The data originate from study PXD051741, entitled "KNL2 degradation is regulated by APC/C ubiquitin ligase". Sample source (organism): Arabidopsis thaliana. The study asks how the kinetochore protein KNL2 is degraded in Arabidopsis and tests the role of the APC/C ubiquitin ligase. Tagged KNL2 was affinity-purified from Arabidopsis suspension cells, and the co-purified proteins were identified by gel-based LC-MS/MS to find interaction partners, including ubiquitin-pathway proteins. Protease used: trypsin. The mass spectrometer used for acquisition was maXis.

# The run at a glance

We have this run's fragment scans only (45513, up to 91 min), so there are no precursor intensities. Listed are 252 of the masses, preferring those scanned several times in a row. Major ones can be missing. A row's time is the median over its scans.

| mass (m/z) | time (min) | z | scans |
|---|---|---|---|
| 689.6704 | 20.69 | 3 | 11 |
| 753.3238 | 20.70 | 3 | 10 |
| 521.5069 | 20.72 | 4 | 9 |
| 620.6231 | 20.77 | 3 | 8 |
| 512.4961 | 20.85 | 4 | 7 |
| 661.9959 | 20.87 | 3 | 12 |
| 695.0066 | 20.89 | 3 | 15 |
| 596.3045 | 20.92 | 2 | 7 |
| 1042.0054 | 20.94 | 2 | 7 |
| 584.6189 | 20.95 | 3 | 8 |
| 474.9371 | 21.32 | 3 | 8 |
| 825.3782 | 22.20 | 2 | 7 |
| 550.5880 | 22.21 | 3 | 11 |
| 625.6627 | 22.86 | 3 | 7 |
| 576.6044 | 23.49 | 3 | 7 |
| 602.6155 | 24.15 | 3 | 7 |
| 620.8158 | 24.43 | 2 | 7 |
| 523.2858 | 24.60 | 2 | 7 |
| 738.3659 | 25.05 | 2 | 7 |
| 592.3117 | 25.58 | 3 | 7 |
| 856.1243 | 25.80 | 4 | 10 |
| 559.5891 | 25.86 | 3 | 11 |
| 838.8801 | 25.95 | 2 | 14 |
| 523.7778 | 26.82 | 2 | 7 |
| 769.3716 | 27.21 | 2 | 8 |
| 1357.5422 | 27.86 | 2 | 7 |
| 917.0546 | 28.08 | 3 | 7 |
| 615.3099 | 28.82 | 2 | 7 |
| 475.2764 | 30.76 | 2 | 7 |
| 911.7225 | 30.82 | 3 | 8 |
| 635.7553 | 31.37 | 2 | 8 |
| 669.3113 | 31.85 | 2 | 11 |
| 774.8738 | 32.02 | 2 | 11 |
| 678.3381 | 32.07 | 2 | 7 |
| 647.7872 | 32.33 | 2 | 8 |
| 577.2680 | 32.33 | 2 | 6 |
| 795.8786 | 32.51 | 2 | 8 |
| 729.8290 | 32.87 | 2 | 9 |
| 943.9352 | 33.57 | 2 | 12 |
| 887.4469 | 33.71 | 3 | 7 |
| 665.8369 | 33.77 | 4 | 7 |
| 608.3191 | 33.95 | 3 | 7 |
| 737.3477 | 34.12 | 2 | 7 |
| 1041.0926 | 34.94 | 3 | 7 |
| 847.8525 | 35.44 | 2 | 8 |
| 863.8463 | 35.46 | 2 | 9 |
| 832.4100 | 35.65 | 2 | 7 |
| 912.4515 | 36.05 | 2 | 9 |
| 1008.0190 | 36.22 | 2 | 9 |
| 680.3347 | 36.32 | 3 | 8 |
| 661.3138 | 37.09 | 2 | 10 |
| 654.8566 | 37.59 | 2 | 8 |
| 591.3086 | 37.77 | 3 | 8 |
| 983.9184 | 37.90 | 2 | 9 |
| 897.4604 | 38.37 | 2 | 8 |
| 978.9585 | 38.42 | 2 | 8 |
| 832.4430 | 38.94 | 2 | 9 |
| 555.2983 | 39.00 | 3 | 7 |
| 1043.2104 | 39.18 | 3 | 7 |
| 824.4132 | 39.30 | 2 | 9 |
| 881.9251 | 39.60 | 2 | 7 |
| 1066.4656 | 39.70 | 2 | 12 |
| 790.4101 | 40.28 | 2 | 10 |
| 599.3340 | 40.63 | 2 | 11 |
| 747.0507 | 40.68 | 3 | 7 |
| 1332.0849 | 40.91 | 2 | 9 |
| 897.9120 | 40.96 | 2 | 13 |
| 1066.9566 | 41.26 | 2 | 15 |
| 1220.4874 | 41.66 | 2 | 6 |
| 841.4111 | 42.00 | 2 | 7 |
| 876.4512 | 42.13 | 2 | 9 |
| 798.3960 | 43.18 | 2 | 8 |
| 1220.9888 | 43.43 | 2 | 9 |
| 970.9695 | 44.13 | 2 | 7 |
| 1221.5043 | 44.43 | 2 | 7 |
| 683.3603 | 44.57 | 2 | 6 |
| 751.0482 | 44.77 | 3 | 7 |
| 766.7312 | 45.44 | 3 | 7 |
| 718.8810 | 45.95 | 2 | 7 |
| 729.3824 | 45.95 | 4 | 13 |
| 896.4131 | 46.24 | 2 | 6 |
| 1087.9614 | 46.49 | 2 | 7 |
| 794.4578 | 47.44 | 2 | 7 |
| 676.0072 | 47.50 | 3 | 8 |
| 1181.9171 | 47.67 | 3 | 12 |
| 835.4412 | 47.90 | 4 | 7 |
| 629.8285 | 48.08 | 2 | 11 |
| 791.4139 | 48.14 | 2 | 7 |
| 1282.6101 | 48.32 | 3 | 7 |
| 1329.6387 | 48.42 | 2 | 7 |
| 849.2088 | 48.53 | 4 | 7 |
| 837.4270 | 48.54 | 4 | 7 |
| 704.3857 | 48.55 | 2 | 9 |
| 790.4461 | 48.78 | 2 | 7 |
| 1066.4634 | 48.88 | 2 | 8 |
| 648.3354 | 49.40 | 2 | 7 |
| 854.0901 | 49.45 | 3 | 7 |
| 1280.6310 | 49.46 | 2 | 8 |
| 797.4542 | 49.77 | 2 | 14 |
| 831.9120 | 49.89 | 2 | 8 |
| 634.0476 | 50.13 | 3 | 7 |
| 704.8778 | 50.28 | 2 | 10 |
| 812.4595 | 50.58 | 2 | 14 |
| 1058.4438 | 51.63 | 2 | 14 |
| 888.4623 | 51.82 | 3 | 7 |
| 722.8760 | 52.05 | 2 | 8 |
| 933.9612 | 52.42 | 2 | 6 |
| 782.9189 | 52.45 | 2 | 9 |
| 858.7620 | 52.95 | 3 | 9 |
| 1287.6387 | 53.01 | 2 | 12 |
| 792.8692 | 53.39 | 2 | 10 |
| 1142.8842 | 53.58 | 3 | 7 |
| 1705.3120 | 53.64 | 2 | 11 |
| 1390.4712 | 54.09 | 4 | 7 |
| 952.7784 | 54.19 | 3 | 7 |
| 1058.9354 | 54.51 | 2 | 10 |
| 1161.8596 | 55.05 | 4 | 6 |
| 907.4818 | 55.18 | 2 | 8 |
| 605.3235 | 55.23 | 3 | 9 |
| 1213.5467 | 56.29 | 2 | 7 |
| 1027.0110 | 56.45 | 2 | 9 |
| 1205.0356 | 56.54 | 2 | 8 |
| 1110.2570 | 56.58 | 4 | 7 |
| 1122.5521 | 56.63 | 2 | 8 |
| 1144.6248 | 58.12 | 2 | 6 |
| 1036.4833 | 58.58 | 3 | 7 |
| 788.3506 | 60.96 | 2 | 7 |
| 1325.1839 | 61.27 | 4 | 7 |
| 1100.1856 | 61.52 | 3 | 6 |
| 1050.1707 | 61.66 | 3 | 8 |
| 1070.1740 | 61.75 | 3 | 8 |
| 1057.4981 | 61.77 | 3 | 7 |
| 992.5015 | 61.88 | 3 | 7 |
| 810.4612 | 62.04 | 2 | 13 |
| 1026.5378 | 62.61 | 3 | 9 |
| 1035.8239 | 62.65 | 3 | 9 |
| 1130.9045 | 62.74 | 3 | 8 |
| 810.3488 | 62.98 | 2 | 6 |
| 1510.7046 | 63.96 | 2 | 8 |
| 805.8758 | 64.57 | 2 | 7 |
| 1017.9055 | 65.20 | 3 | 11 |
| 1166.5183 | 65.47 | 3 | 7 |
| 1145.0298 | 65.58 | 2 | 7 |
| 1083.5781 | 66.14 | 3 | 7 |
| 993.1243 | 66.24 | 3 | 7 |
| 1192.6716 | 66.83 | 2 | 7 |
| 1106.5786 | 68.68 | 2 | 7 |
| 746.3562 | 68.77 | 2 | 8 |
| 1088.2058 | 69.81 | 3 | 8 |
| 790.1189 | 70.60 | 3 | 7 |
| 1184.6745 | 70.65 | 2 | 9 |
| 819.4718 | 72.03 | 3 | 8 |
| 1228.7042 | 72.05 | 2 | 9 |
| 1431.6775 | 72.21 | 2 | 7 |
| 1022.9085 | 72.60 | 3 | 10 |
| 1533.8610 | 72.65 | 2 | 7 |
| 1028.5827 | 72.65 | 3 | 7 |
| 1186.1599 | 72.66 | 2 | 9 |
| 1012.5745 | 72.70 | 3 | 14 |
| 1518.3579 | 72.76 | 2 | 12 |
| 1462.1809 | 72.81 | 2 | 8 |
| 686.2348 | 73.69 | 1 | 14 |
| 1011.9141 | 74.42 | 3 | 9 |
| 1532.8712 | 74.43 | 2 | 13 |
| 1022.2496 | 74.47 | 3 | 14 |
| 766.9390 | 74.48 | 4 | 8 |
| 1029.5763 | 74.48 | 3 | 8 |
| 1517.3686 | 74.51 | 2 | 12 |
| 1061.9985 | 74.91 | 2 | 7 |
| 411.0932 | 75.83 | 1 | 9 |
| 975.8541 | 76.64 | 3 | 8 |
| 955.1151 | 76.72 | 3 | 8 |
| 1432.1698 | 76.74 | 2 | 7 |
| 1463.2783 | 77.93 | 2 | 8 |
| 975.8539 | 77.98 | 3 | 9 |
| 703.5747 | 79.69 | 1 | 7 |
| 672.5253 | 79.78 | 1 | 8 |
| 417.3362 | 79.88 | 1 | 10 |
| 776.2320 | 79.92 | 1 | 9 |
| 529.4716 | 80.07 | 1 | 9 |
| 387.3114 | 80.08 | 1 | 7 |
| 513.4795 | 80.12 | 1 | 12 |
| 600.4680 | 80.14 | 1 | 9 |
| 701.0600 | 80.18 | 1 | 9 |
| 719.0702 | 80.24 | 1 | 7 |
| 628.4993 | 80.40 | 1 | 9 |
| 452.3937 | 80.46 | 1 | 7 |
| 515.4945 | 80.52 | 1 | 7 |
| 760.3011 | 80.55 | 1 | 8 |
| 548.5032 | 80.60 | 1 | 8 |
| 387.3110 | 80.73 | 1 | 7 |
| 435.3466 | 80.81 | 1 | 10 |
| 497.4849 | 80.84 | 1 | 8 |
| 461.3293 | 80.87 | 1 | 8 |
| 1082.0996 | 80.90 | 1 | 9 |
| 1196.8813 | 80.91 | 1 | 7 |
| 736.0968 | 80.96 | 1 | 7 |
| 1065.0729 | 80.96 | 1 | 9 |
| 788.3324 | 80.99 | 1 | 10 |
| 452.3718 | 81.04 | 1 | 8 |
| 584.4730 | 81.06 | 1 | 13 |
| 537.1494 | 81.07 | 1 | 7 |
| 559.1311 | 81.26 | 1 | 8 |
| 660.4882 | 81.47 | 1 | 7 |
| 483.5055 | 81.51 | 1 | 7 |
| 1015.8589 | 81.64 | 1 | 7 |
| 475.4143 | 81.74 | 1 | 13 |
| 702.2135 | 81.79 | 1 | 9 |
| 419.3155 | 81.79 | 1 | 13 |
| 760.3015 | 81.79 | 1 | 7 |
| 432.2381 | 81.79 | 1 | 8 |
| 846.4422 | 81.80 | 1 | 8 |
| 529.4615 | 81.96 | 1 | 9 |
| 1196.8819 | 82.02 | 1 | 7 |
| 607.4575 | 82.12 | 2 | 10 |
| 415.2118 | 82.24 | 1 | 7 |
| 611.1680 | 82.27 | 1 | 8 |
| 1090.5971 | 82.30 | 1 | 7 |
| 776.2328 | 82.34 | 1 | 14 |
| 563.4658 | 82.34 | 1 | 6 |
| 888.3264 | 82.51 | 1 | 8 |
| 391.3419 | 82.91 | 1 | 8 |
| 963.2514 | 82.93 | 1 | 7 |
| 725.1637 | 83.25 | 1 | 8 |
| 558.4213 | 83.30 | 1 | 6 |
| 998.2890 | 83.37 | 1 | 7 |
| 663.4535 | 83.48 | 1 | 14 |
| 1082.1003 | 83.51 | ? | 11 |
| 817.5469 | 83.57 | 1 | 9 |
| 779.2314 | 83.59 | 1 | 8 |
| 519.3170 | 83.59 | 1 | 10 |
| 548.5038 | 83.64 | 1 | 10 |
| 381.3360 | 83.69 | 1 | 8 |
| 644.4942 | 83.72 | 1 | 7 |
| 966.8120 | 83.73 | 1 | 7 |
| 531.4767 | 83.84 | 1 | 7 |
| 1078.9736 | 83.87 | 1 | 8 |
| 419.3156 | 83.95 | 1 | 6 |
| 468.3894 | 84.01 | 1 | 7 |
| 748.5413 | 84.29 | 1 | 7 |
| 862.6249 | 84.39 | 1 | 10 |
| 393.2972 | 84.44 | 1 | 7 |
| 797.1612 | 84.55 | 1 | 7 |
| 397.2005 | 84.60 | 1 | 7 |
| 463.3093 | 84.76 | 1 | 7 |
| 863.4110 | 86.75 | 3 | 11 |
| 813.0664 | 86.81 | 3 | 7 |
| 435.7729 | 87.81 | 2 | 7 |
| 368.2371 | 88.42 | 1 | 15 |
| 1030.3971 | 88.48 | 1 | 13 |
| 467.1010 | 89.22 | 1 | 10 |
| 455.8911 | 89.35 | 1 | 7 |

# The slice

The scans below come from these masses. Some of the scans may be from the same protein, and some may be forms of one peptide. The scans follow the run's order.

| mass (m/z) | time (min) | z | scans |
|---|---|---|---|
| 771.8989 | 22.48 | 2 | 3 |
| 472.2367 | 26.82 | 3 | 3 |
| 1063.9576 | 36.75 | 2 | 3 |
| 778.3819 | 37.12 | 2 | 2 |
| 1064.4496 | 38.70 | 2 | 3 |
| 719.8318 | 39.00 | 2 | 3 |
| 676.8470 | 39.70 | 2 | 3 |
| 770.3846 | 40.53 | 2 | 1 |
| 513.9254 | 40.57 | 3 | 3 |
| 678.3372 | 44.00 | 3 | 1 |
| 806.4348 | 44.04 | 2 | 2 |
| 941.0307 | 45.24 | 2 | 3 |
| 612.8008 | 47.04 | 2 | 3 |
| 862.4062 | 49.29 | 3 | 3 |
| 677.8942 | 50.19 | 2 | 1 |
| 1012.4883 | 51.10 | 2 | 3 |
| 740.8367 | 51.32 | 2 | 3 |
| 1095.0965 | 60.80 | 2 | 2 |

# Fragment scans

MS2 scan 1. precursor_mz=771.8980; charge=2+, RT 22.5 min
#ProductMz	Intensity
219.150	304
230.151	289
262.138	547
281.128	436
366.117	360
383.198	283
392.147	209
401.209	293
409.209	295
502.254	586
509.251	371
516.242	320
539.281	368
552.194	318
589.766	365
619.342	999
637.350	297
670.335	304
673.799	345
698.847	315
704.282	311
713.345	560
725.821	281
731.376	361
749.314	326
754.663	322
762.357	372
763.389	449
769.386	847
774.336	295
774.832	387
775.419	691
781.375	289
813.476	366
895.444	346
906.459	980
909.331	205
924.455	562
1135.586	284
Call: KGQSHVEASPLFDK (prob. 90%)
Peak identities: 262.138 (y2); 383.198 (b4-H2O); 401.209 (b4); 409.209 (y3); 502.254 (b10-H2O^2); 619.342 (y5); 637.350 (b6); 670.335 (y12-H2O^2); 698.847 (b13^2); 763.389 (parent-NH3^2); 906.459 (y8); 924.455 (b9)

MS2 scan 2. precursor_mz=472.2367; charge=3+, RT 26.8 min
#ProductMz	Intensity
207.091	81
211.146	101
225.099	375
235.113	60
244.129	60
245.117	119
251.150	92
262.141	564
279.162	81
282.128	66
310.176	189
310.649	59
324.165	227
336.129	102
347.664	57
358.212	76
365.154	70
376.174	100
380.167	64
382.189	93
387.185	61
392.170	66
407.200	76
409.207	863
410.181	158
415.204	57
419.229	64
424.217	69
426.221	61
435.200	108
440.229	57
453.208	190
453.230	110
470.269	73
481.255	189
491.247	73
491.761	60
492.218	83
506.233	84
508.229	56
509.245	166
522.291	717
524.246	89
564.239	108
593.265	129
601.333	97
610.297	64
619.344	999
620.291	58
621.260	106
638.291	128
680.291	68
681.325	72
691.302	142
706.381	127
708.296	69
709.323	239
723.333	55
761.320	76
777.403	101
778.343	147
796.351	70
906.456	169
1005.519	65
Compared with scan 1, this peptide measures about 128.09 Da lighter. Recurring here: scan 1's y2, y3, y5 and y8. Moved by the same mass: scan 1's b6 to 509.245 (b5 here), b9 to 796.351 (b8 here).
Call: GQSHVEASPLFDK (prob. 99%)
Peak identities: 211.146 (internal-PL); 225.099 (internal-SH); 244.129 (y2-H2O); 245.117 (y2-NH3); 262.141 (y2); 310.176 (y5^2); 324.165 (internal-SHV); 358.212 (internal-PLF); 387.185 (internal-VEAS); 392.170 (b4-H2O); 409.207 (y3); 410.181 (b4); 453.208 (internal-SHVE); 453.230 (y12^3); 492.218 (b5-NH3); 509.245 (b5); 522.291 (y4); 601.333 (y5-H2O); 610.297 (a6); 619.344 (y5); 621.260 (b6-NH3); 638.291 (b6); 706.381 (y6); 709.323 (b7); 777.403 (y7); 778.343 (b8-H2O); 796.351 (b8); 906.456 (y8); 1005.519 (y9)

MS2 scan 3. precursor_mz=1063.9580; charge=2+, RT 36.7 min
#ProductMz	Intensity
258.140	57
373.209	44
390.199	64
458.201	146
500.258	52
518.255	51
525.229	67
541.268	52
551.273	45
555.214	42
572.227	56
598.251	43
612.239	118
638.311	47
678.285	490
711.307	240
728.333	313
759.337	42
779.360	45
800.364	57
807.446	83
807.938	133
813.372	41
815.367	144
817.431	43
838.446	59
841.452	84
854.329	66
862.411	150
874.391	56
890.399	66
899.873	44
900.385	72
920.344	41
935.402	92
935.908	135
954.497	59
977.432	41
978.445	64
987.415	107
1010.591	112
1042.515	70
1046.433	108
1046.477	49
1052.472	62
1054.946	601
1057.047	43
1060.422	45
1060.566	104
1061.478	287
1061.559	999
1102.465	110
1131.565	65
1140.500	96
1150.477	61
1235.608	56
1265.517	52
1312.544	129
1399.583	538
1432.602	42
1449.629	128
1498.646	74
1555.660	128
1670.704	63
Call: WAAENGVSGDYDALC(cam)QNEK (prob. 99%)
Peak identities: 258.140 (y2-H2O); 390.199 (y3); 458.201 (b4); 518.255 (y4); 555.214 (b5-NH3); 612.239 (b6-NH3); 678.285 (y5); 711.307 (b7-NH3); 728.333 (b7); 815.367 (b8); 862.411 (y7); 899.873 (y16^2); 935.402 (y17^2); 935.908 (y17^2 13C); 977.432 (y8); 987.415 (b10); 1054.946 (parent-H2O^2); 1140.500 (y9); 1150.477 (b11); 1265.517 (b12); 1312.544 (y11); 1399.583 (y12); 1432.602 (b14-NH3); 1449.629 (b14); 1498.646 (y13); 1555.660 (y14)

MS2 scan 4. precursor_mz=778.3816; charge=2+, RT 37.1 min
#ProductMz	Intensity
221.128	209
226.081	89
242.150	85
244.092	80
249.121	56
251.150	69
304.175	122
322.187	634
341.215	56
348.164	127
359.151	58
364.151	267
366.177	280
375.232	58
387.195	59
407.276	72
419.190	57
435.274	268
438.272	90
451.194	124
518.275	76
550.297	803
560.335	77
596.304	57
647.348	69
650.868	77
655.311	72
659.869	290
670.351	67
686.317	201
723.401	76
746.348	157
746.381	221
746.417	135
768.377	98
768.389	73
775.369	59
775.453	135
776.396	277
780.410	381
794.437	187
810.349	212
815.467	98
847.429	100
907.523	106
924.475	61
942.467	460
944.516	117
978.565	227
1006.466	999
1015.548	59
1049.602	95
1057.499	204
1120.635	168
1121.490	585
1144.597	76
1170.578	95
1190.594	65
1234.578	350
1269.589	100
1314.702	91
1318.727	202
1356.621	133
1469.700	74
Call: AIHLDPVPFDM(ox)ER (prob. 99%)
Peak identities: 251.150 (internal-IH); 304.175 (b3-H2O); 322.187 (b3); 366.177 (internal-HLD); 387.195 (y3-CH4SO); 407.276 (a4); 435.274 (b4); 451.194 (y3); 550.297 (b5); 647.348 (b6); 686.317 (y11^2); 746.348 (y6-CH4SO); 746.381 (parent-CH4SO^2); 746.417 (b7); 810.349 (y6); 942.467 (y8-CH4SO); 1006.466 (y8); 1057.499 (y9-CH4SO); 1121.490 (y9); 1170.578 (y10-CH4SO); 1234.578 (y10)

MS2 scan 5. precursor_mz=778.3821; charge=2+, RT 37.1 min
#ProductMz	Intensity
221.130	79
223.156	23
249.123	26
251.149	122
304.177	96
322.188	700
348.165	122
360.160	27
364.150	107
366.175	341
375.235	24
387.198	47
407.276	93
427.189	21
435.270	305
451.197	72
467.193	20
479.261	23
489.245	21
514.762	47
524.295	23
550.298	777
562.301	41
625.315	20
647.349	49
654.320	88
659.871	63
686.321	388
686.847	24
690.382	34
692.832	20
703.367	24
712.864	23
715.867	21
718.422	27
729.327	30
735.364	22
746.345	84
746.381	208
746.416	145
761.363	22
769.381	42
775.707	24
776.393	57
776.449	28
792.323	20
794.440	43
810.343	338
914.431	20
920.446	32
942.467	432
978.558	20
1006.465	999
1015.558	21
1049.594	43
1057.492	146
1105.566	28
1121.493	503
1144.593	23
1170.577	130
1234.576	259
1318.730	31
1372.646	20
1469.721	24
The same precursor as scan 4 and at about the same time. Recurring here: scan 4's b6, b7, y3, y6, y8, y9, y10 and y11^2.
Call: AIHLDPVPFDM(ox)ER (prob. 99%)
Peak identities: 223.156 (internal-IH-CO); 251.149 (internal-IH); 304.177 (b3-H2O); 322.188 (b3); 366.175 (internal-HLD); 387.198 (y3-CH4SO); 407.276 (a4); 435.270 (b4); 451.197 (y3); 479.261 (internal-IHLD); 550.298 (b5); 647.349 (b6); 654.320 (y11-CH4SO^2); 686.321 (y11^2); 718.422 (a7); 746.345 (y6-CH4SO); 746.381 (parent-CH4SO^2); 746.416 (b7); 769.381 (parent-H2O^2); 810.343 (y6); 942.467 (y8-CH4SO); 1006.465 (y8); 1057.492 (y9-CH4SO); 1105.566 (b10); 1121.493 (y9); 1170.577 (y10-CH4SO); 1234.576 (y10)

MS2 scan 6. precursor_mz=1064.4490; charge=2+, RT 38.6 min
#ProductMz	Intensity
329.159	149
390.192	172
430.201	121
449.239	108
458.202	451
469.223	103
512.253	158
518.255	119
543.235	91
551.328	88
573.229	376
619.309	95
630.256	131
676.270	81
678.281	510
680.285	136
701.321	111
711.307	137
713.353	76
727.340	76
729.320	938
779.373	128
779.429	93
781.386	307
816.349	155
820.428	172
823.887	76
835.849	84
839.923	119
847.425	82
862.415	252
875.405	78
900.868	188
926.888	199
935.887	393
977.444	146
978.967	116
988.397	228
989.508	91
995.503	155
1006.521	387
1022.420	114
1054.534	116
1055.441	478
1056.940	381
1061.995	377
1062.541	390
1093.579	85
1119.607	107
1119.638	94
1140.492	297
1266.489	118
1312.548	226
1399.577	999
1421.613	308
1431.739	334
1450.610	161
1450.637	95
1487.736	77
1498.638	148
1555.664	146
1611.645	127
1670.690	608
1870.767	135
Compared with scan 3, this peptide measures about 0.98 Da heavier. Shared peaks include scan 3's y5, y7, y8, y9, y11, y12, y13 and y14. Shifted by that mass: that scan's b7 to 729.320, b8 to 816.349, b10 to 988.397, b12 to 1266.489, b14 to 1450.610.
Call: WAAEN(deam)GVSGDYDALC(cam)QNEK (prob. 99%)
Peak identities: 329.159 (b3); 390.192 (y3); 458.202 (b4); 518.255 (y4); 573.229 (b5); 630.256 (b6); 678.281 (y5); 701.321 (a7); 711.307 (b7-H2O); 729.320 (b7); 816.349 (b8); 835.849 (y15^2); 862.415 (y7); 926.888 (y17-H2O^2); 935.887 (y17^2); 977.444 (y8); 988.397 (b10); 1055.441 (parent-H2O^2); 1140.492 (y9); 1266.489 (b12); 1312.548 (y11); 1399.577 (y12); 1450.610 (b14); 1498.638 (y13); 1555.664 (y14); 1670.690 (y15); 1870.767 (y17)

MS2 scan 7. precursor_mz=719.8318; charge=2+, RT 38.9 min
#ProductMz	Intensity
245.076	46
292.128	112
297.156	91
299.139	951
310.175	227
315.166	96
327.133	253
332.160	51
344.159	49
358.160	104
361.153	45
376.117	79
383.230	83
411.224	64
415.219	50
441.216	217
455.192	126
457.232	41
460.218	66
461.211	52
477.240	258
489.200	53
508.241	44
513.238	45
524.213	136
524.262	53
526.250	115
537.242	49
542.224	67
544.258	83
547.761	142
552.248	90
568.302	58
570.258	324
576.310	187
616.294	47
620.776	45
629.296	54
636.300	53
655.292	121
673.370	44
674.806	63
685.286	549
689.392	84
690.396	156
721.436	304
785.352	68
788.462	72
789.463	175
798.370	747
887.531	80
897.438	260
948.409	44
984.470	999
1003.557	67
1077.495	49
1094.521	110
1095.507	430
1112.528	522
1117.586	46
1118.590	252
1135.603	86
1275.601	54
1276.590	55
Call: YYQSVIDEMYK (prob. 99%)
Peak identities: 245.076 (internal-DE); 292.128 (internal-YQ); 297.156 (internal-QSV-H2O); 299.139 (a2); 310.175 (y2); 315.166 (internal-QSV); 327.133 (b2); 358.160 (internal-IDE); 376.117 (internal-DEM); 415.219 (internal-SVID); 441.216 (y3); 455.192 (b3); 457.232 (internal-VIDE); 489.200 (internal-IDEM); 524.213 (b4-H2O); 542.224 (b4); 547.761 (y9-H2O^2); 552.248 (y4-H2O); 570.258 (y4); 629.296 (y10-H2O^2); 685.286 (y5); 798.370 (y6); 897.438 (y7); 984.470 (y8); 1094.521 (y9-H2O); 1095.507 (y9-NH3); 1112.528 (y9); 1275.601 (y10)

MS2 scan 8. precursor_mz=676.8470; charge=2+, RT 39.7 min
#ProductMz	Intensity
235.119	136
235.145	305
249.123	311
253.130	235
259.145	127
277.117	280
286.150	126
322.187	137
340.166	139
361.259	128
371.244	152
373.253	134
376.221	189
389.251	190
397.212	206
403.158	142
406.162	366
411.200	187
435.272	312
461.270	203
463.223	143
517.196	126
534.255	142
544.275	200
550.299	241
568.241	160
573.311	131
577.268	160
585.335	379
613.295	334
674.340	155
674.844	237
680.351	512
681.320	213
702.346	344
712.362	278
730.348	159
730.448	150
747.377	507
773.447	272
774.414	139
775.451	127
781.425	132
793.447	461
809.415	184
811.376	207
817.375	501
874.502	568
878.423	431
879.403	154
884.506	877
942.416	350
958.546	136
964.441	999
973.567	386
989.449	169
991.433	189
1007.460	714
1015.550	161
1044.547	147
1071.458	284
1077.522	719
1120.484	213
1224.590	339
Call: KFIFDSAFSYK (prob. 99%)
Peak identities: 259.145 (b2-NH3); 361.259 (a3); 371.244 (b3-H2O); 389.251 (b3); 397.212 (y3); 544.275 (y4); 702.346 (y6); 781.425 (a7); 809.415 (b7); 817.375 (y7); 964.441 (y8); 1077.522 (y9); 1224.590 (y10)

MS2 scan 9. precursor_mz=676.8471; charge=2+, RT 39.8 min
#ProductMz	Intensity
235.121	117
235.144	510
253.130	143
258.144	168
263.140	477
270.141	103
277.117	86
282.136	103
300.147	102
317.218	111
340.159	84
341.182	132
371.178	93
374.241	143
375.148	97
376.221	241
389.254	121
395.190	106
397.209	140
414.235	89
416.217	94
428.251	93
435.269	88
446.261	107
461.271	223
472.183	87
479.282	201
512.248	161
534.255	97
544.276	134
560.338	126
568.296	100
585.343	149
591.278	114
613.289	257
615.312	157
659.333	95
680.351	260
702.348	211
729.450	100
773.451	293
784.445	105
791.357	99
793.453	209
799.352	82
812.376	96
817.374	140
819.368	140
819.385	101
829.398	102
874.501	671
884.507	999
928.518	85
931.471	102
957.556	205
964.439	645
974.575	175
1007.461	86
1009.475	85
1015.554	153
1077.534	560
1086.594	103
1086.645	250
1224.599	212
The same precursor as scan 8 and at about the same time. Recurring here: that scan's b3, y3, y4, y6, y7, y8, y9 and y10.
Call: KFIFDSAFSYK (prob. 99%)
Peak identities: 389.254 (b3); 397.209 (y3); 544.276 (y4); 615.312 (y5); 702.348 (y6); 799.352 (y7-H2O); 817.374 (y7); 964.439 (y8); 1077.534 (y9); 1224.599 (y10)

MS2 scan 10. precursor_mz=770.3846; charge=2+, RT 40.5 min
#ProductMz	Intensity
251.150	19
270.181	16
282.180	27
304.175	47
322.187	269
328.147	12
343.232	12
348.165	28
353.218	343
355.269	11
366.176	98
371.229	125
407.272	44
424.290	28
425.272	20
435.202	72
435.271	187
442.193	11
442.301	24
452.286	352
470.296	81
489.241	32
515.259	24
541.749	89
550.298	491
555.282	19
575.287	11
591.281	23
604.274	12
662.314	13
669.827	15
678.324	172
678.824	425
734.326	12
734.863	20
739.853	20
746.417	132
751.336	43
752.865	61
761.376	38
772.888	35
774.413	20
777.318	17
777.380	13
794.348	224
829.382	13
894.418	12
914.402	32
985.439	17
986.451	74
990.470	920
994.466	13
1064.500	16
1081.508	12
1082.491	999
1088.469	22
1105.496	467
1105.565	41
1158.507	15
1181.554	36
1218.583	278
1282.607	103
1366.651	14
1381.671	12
Against scan 4, this peptide measures about 15.99 Da lighter. The peaks in common include that scan's b3, b4, b5 and b7. Moved by the same mass: scan 4's y3 to 435.202, y6 to 794.348, y8 to 990.470, y9 to 1105.496, y10 to 1218.583.
Call: AIHLDPVPFDMER (prob. 99%)
Peak identities: 251.150 (internal-IH); 304.175 (b3-H2O); 322.187 (b3); 366.176 (internal-HLD); 435.202 (y3); 435.271 (b4); 550.298 (b5); 678.324 (y11^2); 734.863 (y12^2); 746.417 (b7); 761.376 (parent-H2O^2); 777.318 (y6-NH3); 794.348 (y6); 990.470 (y8); 1088.469 (y9-NH3); 1105.496 (y9); 1105.565 (b10); 1218.583 (y10)

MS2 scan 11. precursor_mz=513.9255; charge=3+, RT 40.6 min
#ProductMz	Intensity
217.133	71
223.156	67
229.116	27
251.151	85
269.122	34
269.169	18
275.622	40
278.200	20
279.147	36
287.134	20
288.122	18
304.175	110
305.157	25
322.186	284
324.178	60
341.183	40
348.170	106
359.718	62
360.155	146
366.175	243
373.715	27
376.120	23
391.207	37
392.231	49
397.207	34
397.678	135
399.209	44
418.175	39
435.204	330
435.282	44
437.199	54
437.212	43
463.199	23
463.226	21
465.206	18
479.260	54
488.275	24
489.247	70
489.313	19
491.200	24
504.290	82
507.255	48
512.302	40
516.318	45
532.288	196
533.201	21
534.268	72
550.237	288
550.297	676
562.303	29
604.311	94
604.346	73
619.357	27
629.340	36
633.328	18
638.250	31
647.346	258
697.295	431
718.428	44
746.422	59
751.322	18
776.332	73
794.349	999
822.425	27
The same neutral mass as scan 10, in a different charge state and at about the same time. Recurring here: that scan's b3, b5, b7, y3 and y6.
Call: AIHLDPVPFDMER (prob. 99%)
Peak identities: 223.156 (internal-IH-CO); 229.116 (internal-LD); 251.151 (internal-IH); 275.622 (y4^2); 287.134 (y2-NH3); 304.175 (b3-H2O); 322.186 (b3); 324.178 (b6^2); 360.155 (internal-PFD); 366.175 (internal-HLD); 373.715 (b7^2); 397.678 (y6^2); 418.175 (y3-NH3); 435.204 (y3); 463.226 (internal-HLDP); 479.260 (internal-IHLD); 532.288 (b5-H2O); 533.201 (y4-NH3); 550.237 (y4); 550.297 (b5); 619.357 (a6); 629.340 (b6-H2O); 647.346 (b6); 697.295 (y5); 718.428 (a7); 746.422 (b7); 776.332 (y6-H2O); 794.349 (y6)

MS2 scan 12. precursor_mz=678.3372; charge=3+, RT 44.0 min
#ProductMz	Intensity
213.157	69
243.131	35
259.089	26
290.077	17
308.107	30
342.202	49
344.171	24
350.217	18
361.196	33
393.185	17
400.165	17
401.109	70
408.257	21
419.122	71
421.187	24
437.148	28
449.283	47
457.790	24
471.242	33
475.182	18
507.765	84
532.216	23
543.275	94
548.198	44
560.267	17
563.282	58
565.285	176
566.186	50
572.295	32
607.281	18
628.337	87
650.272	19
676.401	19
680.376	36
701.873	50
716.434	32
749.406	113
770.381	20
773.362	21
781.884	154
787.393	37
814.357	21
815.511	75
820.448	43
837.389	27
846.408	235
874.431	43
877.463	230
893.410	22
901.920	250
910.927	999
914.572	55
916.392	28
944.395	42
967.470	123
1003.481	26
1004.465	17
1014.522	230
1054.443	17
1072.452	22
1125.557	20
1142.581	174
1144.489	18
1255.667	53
Call: VIEEC(cam)FIQHGAAIGFWR (prob. 99%)
Peak identities: 213.157 (b2); 243.131 (internal-IE); 259.089 (internal-EE); 290.077 (internal-EC(cam)); 308.107 (internal-C(cam)F); 342.202 (b3); 344.171 (y2-NH3); 361.196 (y2); 401.109 (internal-EEC(cam)-H2O); 419.122 (internal-EEC(cam)); 421.187 (internal-C(cam)FI); 437.148 (internal-EC(cam)F); 471.242 (b4); 507.765 (y9^2); 563.282 (y10-NH3^2); 565.285 (y4); 566.186 (internal-EEC(cam)F); 607.281 (b10^2); 628.337 (y11^2); 701.873 (y12^2); 749.406 (y6); 773.362 (y13-NH3^2); 781.884 (y13^2); 820.448 (y7); 837.389 (y14-H2O^2); 846.408 (y14^2); 877.463 (y8); 901.920 (y15-H2O^2); 910.927 (y15^2); 967.470 (y16^2); 1014.522 (y9); 1125.557 (y10-NH3); 1142.581 (y10); 1255.667 (y11)
Looks chimeric with: IVHVPAVVVIESPFPPSDK [z=3] - 350.217 (b3); 449.283 (b4); 543.275 (y5); 787.393 (y7); 815.511 (b8); 874.431 (y8); 914.572 (b9)

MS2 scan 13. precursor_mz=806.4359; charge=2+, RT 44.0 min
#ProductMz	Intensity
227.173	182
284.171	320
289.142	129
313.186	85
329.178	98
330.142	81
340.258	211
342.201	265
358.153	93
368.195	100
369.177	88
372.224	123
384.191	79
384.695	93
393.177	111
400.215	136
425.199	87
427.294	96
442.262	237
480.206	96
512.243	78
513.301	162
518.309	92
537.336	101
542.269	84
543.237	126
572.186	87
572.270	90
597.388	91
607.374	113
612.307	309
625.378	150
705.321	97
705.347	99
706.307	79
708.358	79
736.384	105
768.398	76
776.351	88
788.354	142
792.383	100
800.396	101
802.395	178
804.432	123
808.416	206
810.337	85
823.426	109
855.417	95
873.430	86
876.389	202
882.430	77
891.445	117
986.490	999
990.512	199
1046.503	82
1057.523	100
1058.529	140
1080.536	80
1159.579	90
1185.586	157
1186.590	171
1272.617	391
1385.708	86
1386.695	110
Call: IILSGAAPLASHVESF (prob. 80%)
Peak identities: 227.173 (b2); 329.178 (internal-LSGA); 340.258 (b3); 427.294 (b4); 537.336 (b6-H2O); 705.321 (y6); 776.351 (y7); 986.490 (y9); 1057.523 (y10); 1185.586 (y12); 1186.590 (y12 13C); 1272.617 (y13); 1385.708 (y14)

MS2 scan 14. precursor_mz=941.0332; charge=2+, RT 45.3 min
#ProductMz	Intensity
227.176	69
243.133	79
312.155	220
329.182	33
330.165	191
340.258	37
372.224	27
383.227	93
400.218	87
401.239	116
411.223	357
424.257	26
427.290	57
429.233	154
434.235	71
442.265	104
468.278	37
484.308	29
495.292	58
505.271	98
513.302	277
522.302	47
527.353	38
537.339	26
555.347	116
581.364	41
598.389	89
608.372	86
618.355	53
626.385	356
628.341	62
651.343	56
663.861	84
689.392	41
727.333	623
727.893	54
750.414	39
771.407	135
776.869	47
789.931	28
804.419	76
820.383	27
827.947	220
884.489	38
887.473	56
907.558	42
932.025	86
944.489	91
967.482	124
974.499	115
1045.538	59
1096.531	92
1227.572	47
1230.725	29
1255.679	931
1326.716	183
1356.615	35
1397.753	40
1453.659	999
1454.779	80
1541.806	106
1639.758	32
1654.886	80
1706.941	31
Call: IILSGAAPLASHVESFLR (prob. 99%)
Peak identities: 227.176 (b2); 329.182 (internal-LSGA); 340.258 (b3); 427.290 (b4); 484.308 (b5); 505.271 (y4-NH3); 522.302 (y4); 527.353 (a6); 537.339 (b6-H2O); 555.347 (b6); 598.389 (a7); 608.372 (b7-H2O); 626.385 (b7); 628.341 (y11^2); 651.343 (y5); 663.861 (y12^2); 727.893 (y14^2); 750.414 (y6); 771.407 (y15^2); 827.947 (y16^2); 884.489 (y17^2); 887.473 (y7); 907.558 (b10); 932.025 (parent-H2O^2); 974.499 (y8); 1045.538 (y9); 1230.725 (b13); 1255.679 (y11); 1326.716 (y12); 1397.753 (y13); 1454.779 (y14); 1541.806 (y15); 1654.886 (y16); 1706.941 (b17)

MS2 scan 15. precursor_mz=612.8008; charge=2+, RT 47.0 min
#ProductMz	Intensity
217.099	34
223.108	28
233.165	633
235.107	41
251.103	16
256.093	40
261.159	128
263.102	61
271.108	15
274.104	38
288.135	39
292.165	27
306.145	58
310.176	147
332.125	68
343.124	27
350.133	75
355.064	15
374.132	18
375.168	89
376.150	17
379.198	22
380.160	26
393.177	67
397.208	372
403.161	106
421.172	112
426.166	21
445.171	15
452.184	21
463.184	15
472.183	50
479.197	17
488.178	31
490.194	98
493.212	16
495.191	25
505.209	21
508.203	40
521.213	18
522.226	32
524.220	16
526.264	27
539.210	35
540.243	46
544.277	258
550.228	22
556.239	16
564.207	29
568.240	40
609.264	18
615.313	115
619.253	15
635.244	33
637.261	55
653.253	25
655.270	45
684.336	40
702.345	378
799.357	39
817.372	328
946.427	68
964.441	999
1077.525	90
Relative to scan 8, this peptide measures about 128.09 Da lighter. The peaks in common include that scan's y3, y4, y6, y7, y8 and y9. Moved by the same mass: scan 8's b3 to 261.159 (b2 here).
Call: FIFDSAFSYK (prob. 99%)
Peak identities: 217.099 (internal-FS-H2O); 223.108 (internal-SY-CO); 233.165 (a2); 235.107 (internal-FS); 251.103 (internal-SY); 256.093 (internal-DSA-H2O); 261.159 (b2); 263.102 (internal-FD); 274.104 (internal-DSA); 288.135 (internal-SAF-H2O); 292.165 (y2-H2O); 306.145 (internal-SAF); 310.176 (y2); 332.125 (internal-FDS-H2O); 350.133 (internal-FDS); 379.198 (y3-H2O); 393.177 (internal-SAFS); 397.208 (y3); 421.172 (internal-FDSA); 526.264 (y4-H2O); 544.277 (y4); 615.313 (y5); 684.336 (y6-H2O); 702.345 (y6); 799.357 (y7-H2O); 817.372 (y7); 946.427 (y8-H2O); 964.441 (y8); 1077.525 (y9)

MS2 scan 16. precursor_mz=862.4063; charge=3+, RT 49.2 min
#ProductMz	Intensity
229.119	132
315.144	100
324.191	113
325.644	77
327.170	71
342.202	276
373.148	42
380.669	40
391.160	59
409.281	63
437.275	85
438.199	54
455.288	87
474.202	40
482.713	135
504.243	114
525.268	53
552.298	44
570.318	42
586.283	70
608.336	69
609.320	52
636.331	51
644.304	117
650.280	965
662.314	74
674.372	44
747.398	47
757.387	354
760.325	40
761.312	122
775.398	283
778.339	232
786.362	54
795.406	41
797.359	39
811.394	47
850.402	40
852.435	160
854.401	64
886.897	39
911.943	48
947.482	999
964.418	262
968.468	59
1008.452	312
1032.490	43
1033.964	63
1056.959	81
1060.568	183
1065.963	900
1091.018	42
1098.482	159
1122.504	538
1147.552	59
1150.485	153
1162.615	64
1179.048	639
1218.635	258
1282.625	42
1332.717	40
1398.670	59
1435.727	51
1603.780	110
Call: EVLIDGWLHTGDVGEWQPDGSM(ox)K (prob. 90%)
Peak identities: 229.119 (b2); 315.144 (internal-WQ); 324.191 (b3-H2O); 325.644 (y6^2); 342.202 (b3); 373.148 (internal-GEW); 380.669 (y7-H2O^2); 437.275 (b4-H2O); 438.199 (y4); 455.288 (b4); 474.202 (y8-NH3^2); 482.713 (y8^2); 552.298 (b5-H2O); 570.318 (b5); 586.283 (y6-CH4SO); 609.320 (b6-H2O); 650.280 (y6); 760.325 (y7-H2O); 761.312 (y7-NH3); 778.339 (y7); 786.362 (y21^3); 795.406 (b7-H2O); 811.394 (b15^2); 886.897 (y16^2); 964.418 (y8); 968.468 (b17^2); 1008.452 (y18^2); 1033.964 (y19-CH4SO^2); 1056.959 (y19-H2O^2); 1065.963 (y19^2); 1122.504 (y20^2); 1150.485 (y10); 1179.048 (y21^2); 1435.727 (b13); 1603.780 (b15-H2O)
Looks chimeric with: FGGELGTIPVDDFINK [z=2] - 391.160 (b4); 504.243 (b5); 636.331 (y5); 662.314 (b7); 775.398 (b8); 947.482 (y8); 1060.568 (y9); 1218.635 (y11)

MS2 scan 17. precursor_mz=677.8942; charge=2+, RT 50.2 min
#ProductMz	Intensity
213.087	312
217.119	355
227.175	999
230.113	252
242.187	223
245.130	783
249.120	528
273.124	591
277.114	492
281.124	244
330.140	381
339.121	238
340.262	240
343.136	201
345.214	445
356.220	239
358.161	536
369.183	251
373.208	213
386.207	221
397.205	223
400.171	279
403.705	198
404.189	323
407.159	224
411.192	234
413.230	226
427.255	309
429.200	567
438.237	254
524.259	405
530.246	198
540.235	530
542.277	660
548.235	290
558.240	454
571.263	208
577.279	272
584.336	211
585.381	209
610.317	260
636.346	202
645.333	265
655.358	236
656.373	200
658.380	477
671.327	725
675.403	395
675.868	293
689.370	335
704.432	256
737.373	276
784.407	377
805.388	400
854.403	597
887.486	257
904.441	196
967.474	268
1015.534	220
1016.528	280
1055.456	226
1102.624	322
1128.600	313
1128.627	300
Call: LLIEDLAELKPT (prob. 70%)
Peak identities: 217.119 (y2); 227.175 (b2); 340.262 (b3); 345.214 (y3); 584.336 (b5); 658.380 (y6); 1015.534 (y9); 1128.627 (y10)

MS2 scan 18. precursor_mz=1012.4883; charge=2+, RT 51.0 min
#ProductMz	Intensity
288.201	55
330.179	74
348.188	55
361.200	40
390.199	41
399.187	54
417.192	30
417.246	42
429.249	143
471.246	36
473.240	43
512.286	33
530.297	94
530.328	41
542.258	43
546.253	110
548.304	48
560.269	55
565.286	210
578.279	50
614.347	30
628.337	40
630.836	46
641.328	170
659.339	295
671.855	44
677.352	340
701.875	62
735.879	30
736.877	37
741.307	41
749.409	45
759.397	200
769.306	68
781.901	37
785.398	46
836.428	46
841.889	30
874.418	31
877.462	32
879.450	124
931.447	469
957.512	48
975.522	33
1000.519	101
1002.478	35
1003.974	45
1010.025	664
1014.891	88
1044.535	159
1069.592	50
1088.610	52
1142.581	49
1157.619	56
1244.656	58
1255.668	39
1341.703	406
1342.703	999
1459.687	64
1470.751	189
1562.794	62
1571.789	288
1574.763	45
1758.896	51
Call: VIEEC(triox)FIQHGAAIGFWR (prob. 40%)
Peak identities: 361.200 (y2); 471.246 (b4); 565.286 (y4); 628.337 (y11^2); 701.875 (y12^2); 741.307 (a6); 749.409 (y6); 769.306 (b6); 841.889 (y14^2); 877.462 (y8); 1003.974 (parent-NH3^2); 1142.581 (y10); 1255.668 (y11); 1459.687 (b13)

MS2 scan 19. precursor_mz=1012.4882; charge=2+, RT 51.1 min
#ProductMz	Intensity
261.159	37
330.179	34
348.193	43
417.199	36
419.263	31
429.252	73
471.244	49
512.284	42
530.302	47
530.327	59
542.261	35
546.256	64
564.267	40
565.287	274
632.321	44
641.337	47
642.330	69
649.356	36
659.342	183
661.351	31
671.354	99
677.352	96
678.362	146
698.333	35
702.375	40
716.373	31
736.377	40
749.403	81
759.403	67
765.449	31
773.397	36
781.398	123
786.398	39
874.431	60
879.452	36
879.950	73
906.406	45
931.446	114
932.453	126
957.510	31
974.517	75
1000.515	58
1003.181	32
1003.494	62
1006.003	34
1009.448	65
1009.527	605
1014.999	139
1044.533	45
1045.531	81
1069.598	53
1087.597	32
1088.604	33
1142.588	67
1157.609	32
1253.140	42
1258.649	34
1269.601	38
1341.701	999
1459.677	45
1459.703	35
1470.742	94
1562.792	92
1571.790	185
Call: VIEEC(triox)FIQHGAAIGFWR (prob. 40%)
Peak identities: 471.244 (b4); 565.287 (y4); 661.351 (y5-NH3); 678.362 (y5); 749.403 (y6); 906.406 (y15^2); 1003.494 (parent-H2O^2); 1142.588 (y10); 1459.677 (b13)

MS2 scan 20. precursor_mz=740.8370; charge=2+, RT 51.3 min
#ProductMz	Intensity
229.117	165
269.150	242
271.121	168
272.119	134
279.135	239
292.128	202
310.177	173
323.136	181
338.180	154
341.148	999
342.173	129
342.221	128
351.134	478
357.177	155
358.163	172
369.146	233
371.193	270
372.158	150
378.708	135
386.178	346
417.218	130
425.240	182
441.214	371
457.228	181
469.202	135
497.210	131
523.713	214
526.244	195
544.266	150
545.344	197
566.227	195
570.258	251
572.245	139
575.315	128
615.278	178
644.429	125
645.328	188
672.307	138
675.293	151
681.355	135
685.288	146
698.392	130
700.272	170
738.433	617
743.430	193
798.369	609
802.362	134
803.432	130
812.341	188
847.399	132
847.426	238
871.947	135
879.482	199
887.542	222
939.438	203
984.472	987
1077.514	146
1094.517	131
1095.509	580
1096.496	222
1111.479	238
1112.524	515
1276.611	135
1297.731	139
Compared with scan 7, this peptide measures about 42.01 Da heavier. The peaks in common include scan 7's y2, y3, y4, y5, y6, y8 and y9. Moved by the same mass: that scan's b2 to 369.146, b3 to 497.210.
Call: (ac)-YYQSVIDEMYK (prob. 85%)
Peak identities: 310.177 (y2); 341.148 (a2); 351.134 (b2-H2O); 358.163 (internal-IDE); 369.146 (b2); 441.214 (y3); 457.228 (internal-VIDE); 469.202 (a3); 497.210 (b3); 566.227 (b4-H2O); 570.258 (y4); 685.288 (y5); 798.369 (y6); 984.472 (y8); 1094.517 (y9-H2O); 1095.509 (y9-NH3); 1112.524 (y9)

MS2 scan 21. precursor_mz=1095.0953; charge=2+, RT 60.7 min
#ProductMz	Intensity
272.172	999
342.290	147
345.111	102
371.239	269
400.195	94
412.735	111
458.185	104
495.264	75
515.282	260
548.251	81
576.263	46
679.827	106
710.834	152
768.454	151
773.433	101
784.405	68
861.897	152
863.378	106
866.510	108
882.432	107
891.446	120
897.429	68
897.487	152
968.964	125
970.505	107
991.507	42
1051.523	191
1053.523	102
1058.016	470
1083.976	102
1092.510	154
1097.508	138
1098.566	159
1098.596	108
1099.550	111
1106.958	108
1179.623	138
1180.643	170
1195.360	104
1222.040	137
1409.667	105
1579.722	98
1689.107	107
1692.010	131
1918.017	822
Call: LLIEDLAELKPTIFC(triox)AVPR (prob. 35%)
Peak identities: 272.172 (y2); 371.239 (y3); 768.454 (b7); 897.487 (b8); 1051.523 (y9); 1179.623 (y10); 1918.017 (b17)

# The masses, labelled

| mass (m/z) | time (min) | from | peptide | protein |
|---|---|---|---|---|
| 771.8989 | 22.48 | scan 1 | KGQSHVEASPLFDK | LACS4 |
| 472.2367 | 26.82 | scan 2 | GQSHVEASPLFDK | LACS4 |
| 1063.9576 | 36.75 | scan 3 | WAAENGVSGDYDALC(cam)QNEK | LACS4 |
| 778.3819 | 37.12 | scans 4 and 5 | AIHLDPVPFDM(ox)ER | LACS4 |
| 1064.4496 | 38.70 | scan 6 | WAAEN(deam)GVSGDYDALC(cam)QNEK | LACS4 |
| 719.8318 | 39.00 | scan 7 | YYQSVIDEMYK | LACS4 |
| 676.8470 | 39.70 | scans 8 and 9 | KFIFDSAFSYK | LACS4 |
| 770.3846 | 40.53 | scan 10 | AIHLDPVPFDMER | LACS4 |
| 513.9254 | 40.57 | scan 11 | AIHLDPVPFDMER | LACS4 |
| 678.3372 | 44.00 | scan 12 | VIEEC(cam)FIQHGAAIGFWR | LACS4 |
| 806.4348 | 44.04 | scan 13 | IILSGAAPLASHVESF (uncertain) | LACS4, if the peptide is right |
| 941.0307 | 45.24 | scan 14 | IILSGAAPLASHVESFLR | LACS4 |
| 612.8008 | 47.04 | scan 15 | FIFDSAFSYK | LACS4 |
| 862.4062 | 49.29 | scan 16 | EVLIDGWLHTGDVGEWQPDGSM(ox)K | LACS4 |
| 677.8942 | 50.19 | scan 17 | LLIEDLAELKPT (uncertain) | LACS4, if the peptide is right |
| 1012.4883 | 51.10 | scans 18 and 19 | VIEEC(triox)FIQHGAAIGFWR (only a guess) | LACS4, if the peptide is right |
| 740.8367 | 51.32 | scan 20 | (ac)-YYQSVIDEMYK | LACS4 |
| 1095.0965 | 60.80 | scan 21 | LLIEDLAELKPTIFC(triox)AVPR (only a guess) | LACS4, if the peptide is right |

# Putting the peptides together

- Scans 1, 2, 3, 4, 5, 6, 7, 8, 9, 10, 11, 12, 14, 15, 16 and 20: 10 peptides of Long chain acyl-CoA synthetase 4 (LACS4, Q9T0A0). These scans cover residues 285-301, 345-355, 361-374, 390-407, 491-513, 573-591, 617-629 and 646-656 of its 666 residues. Scans 13, 17, 18, 19 and 21 may belong here too.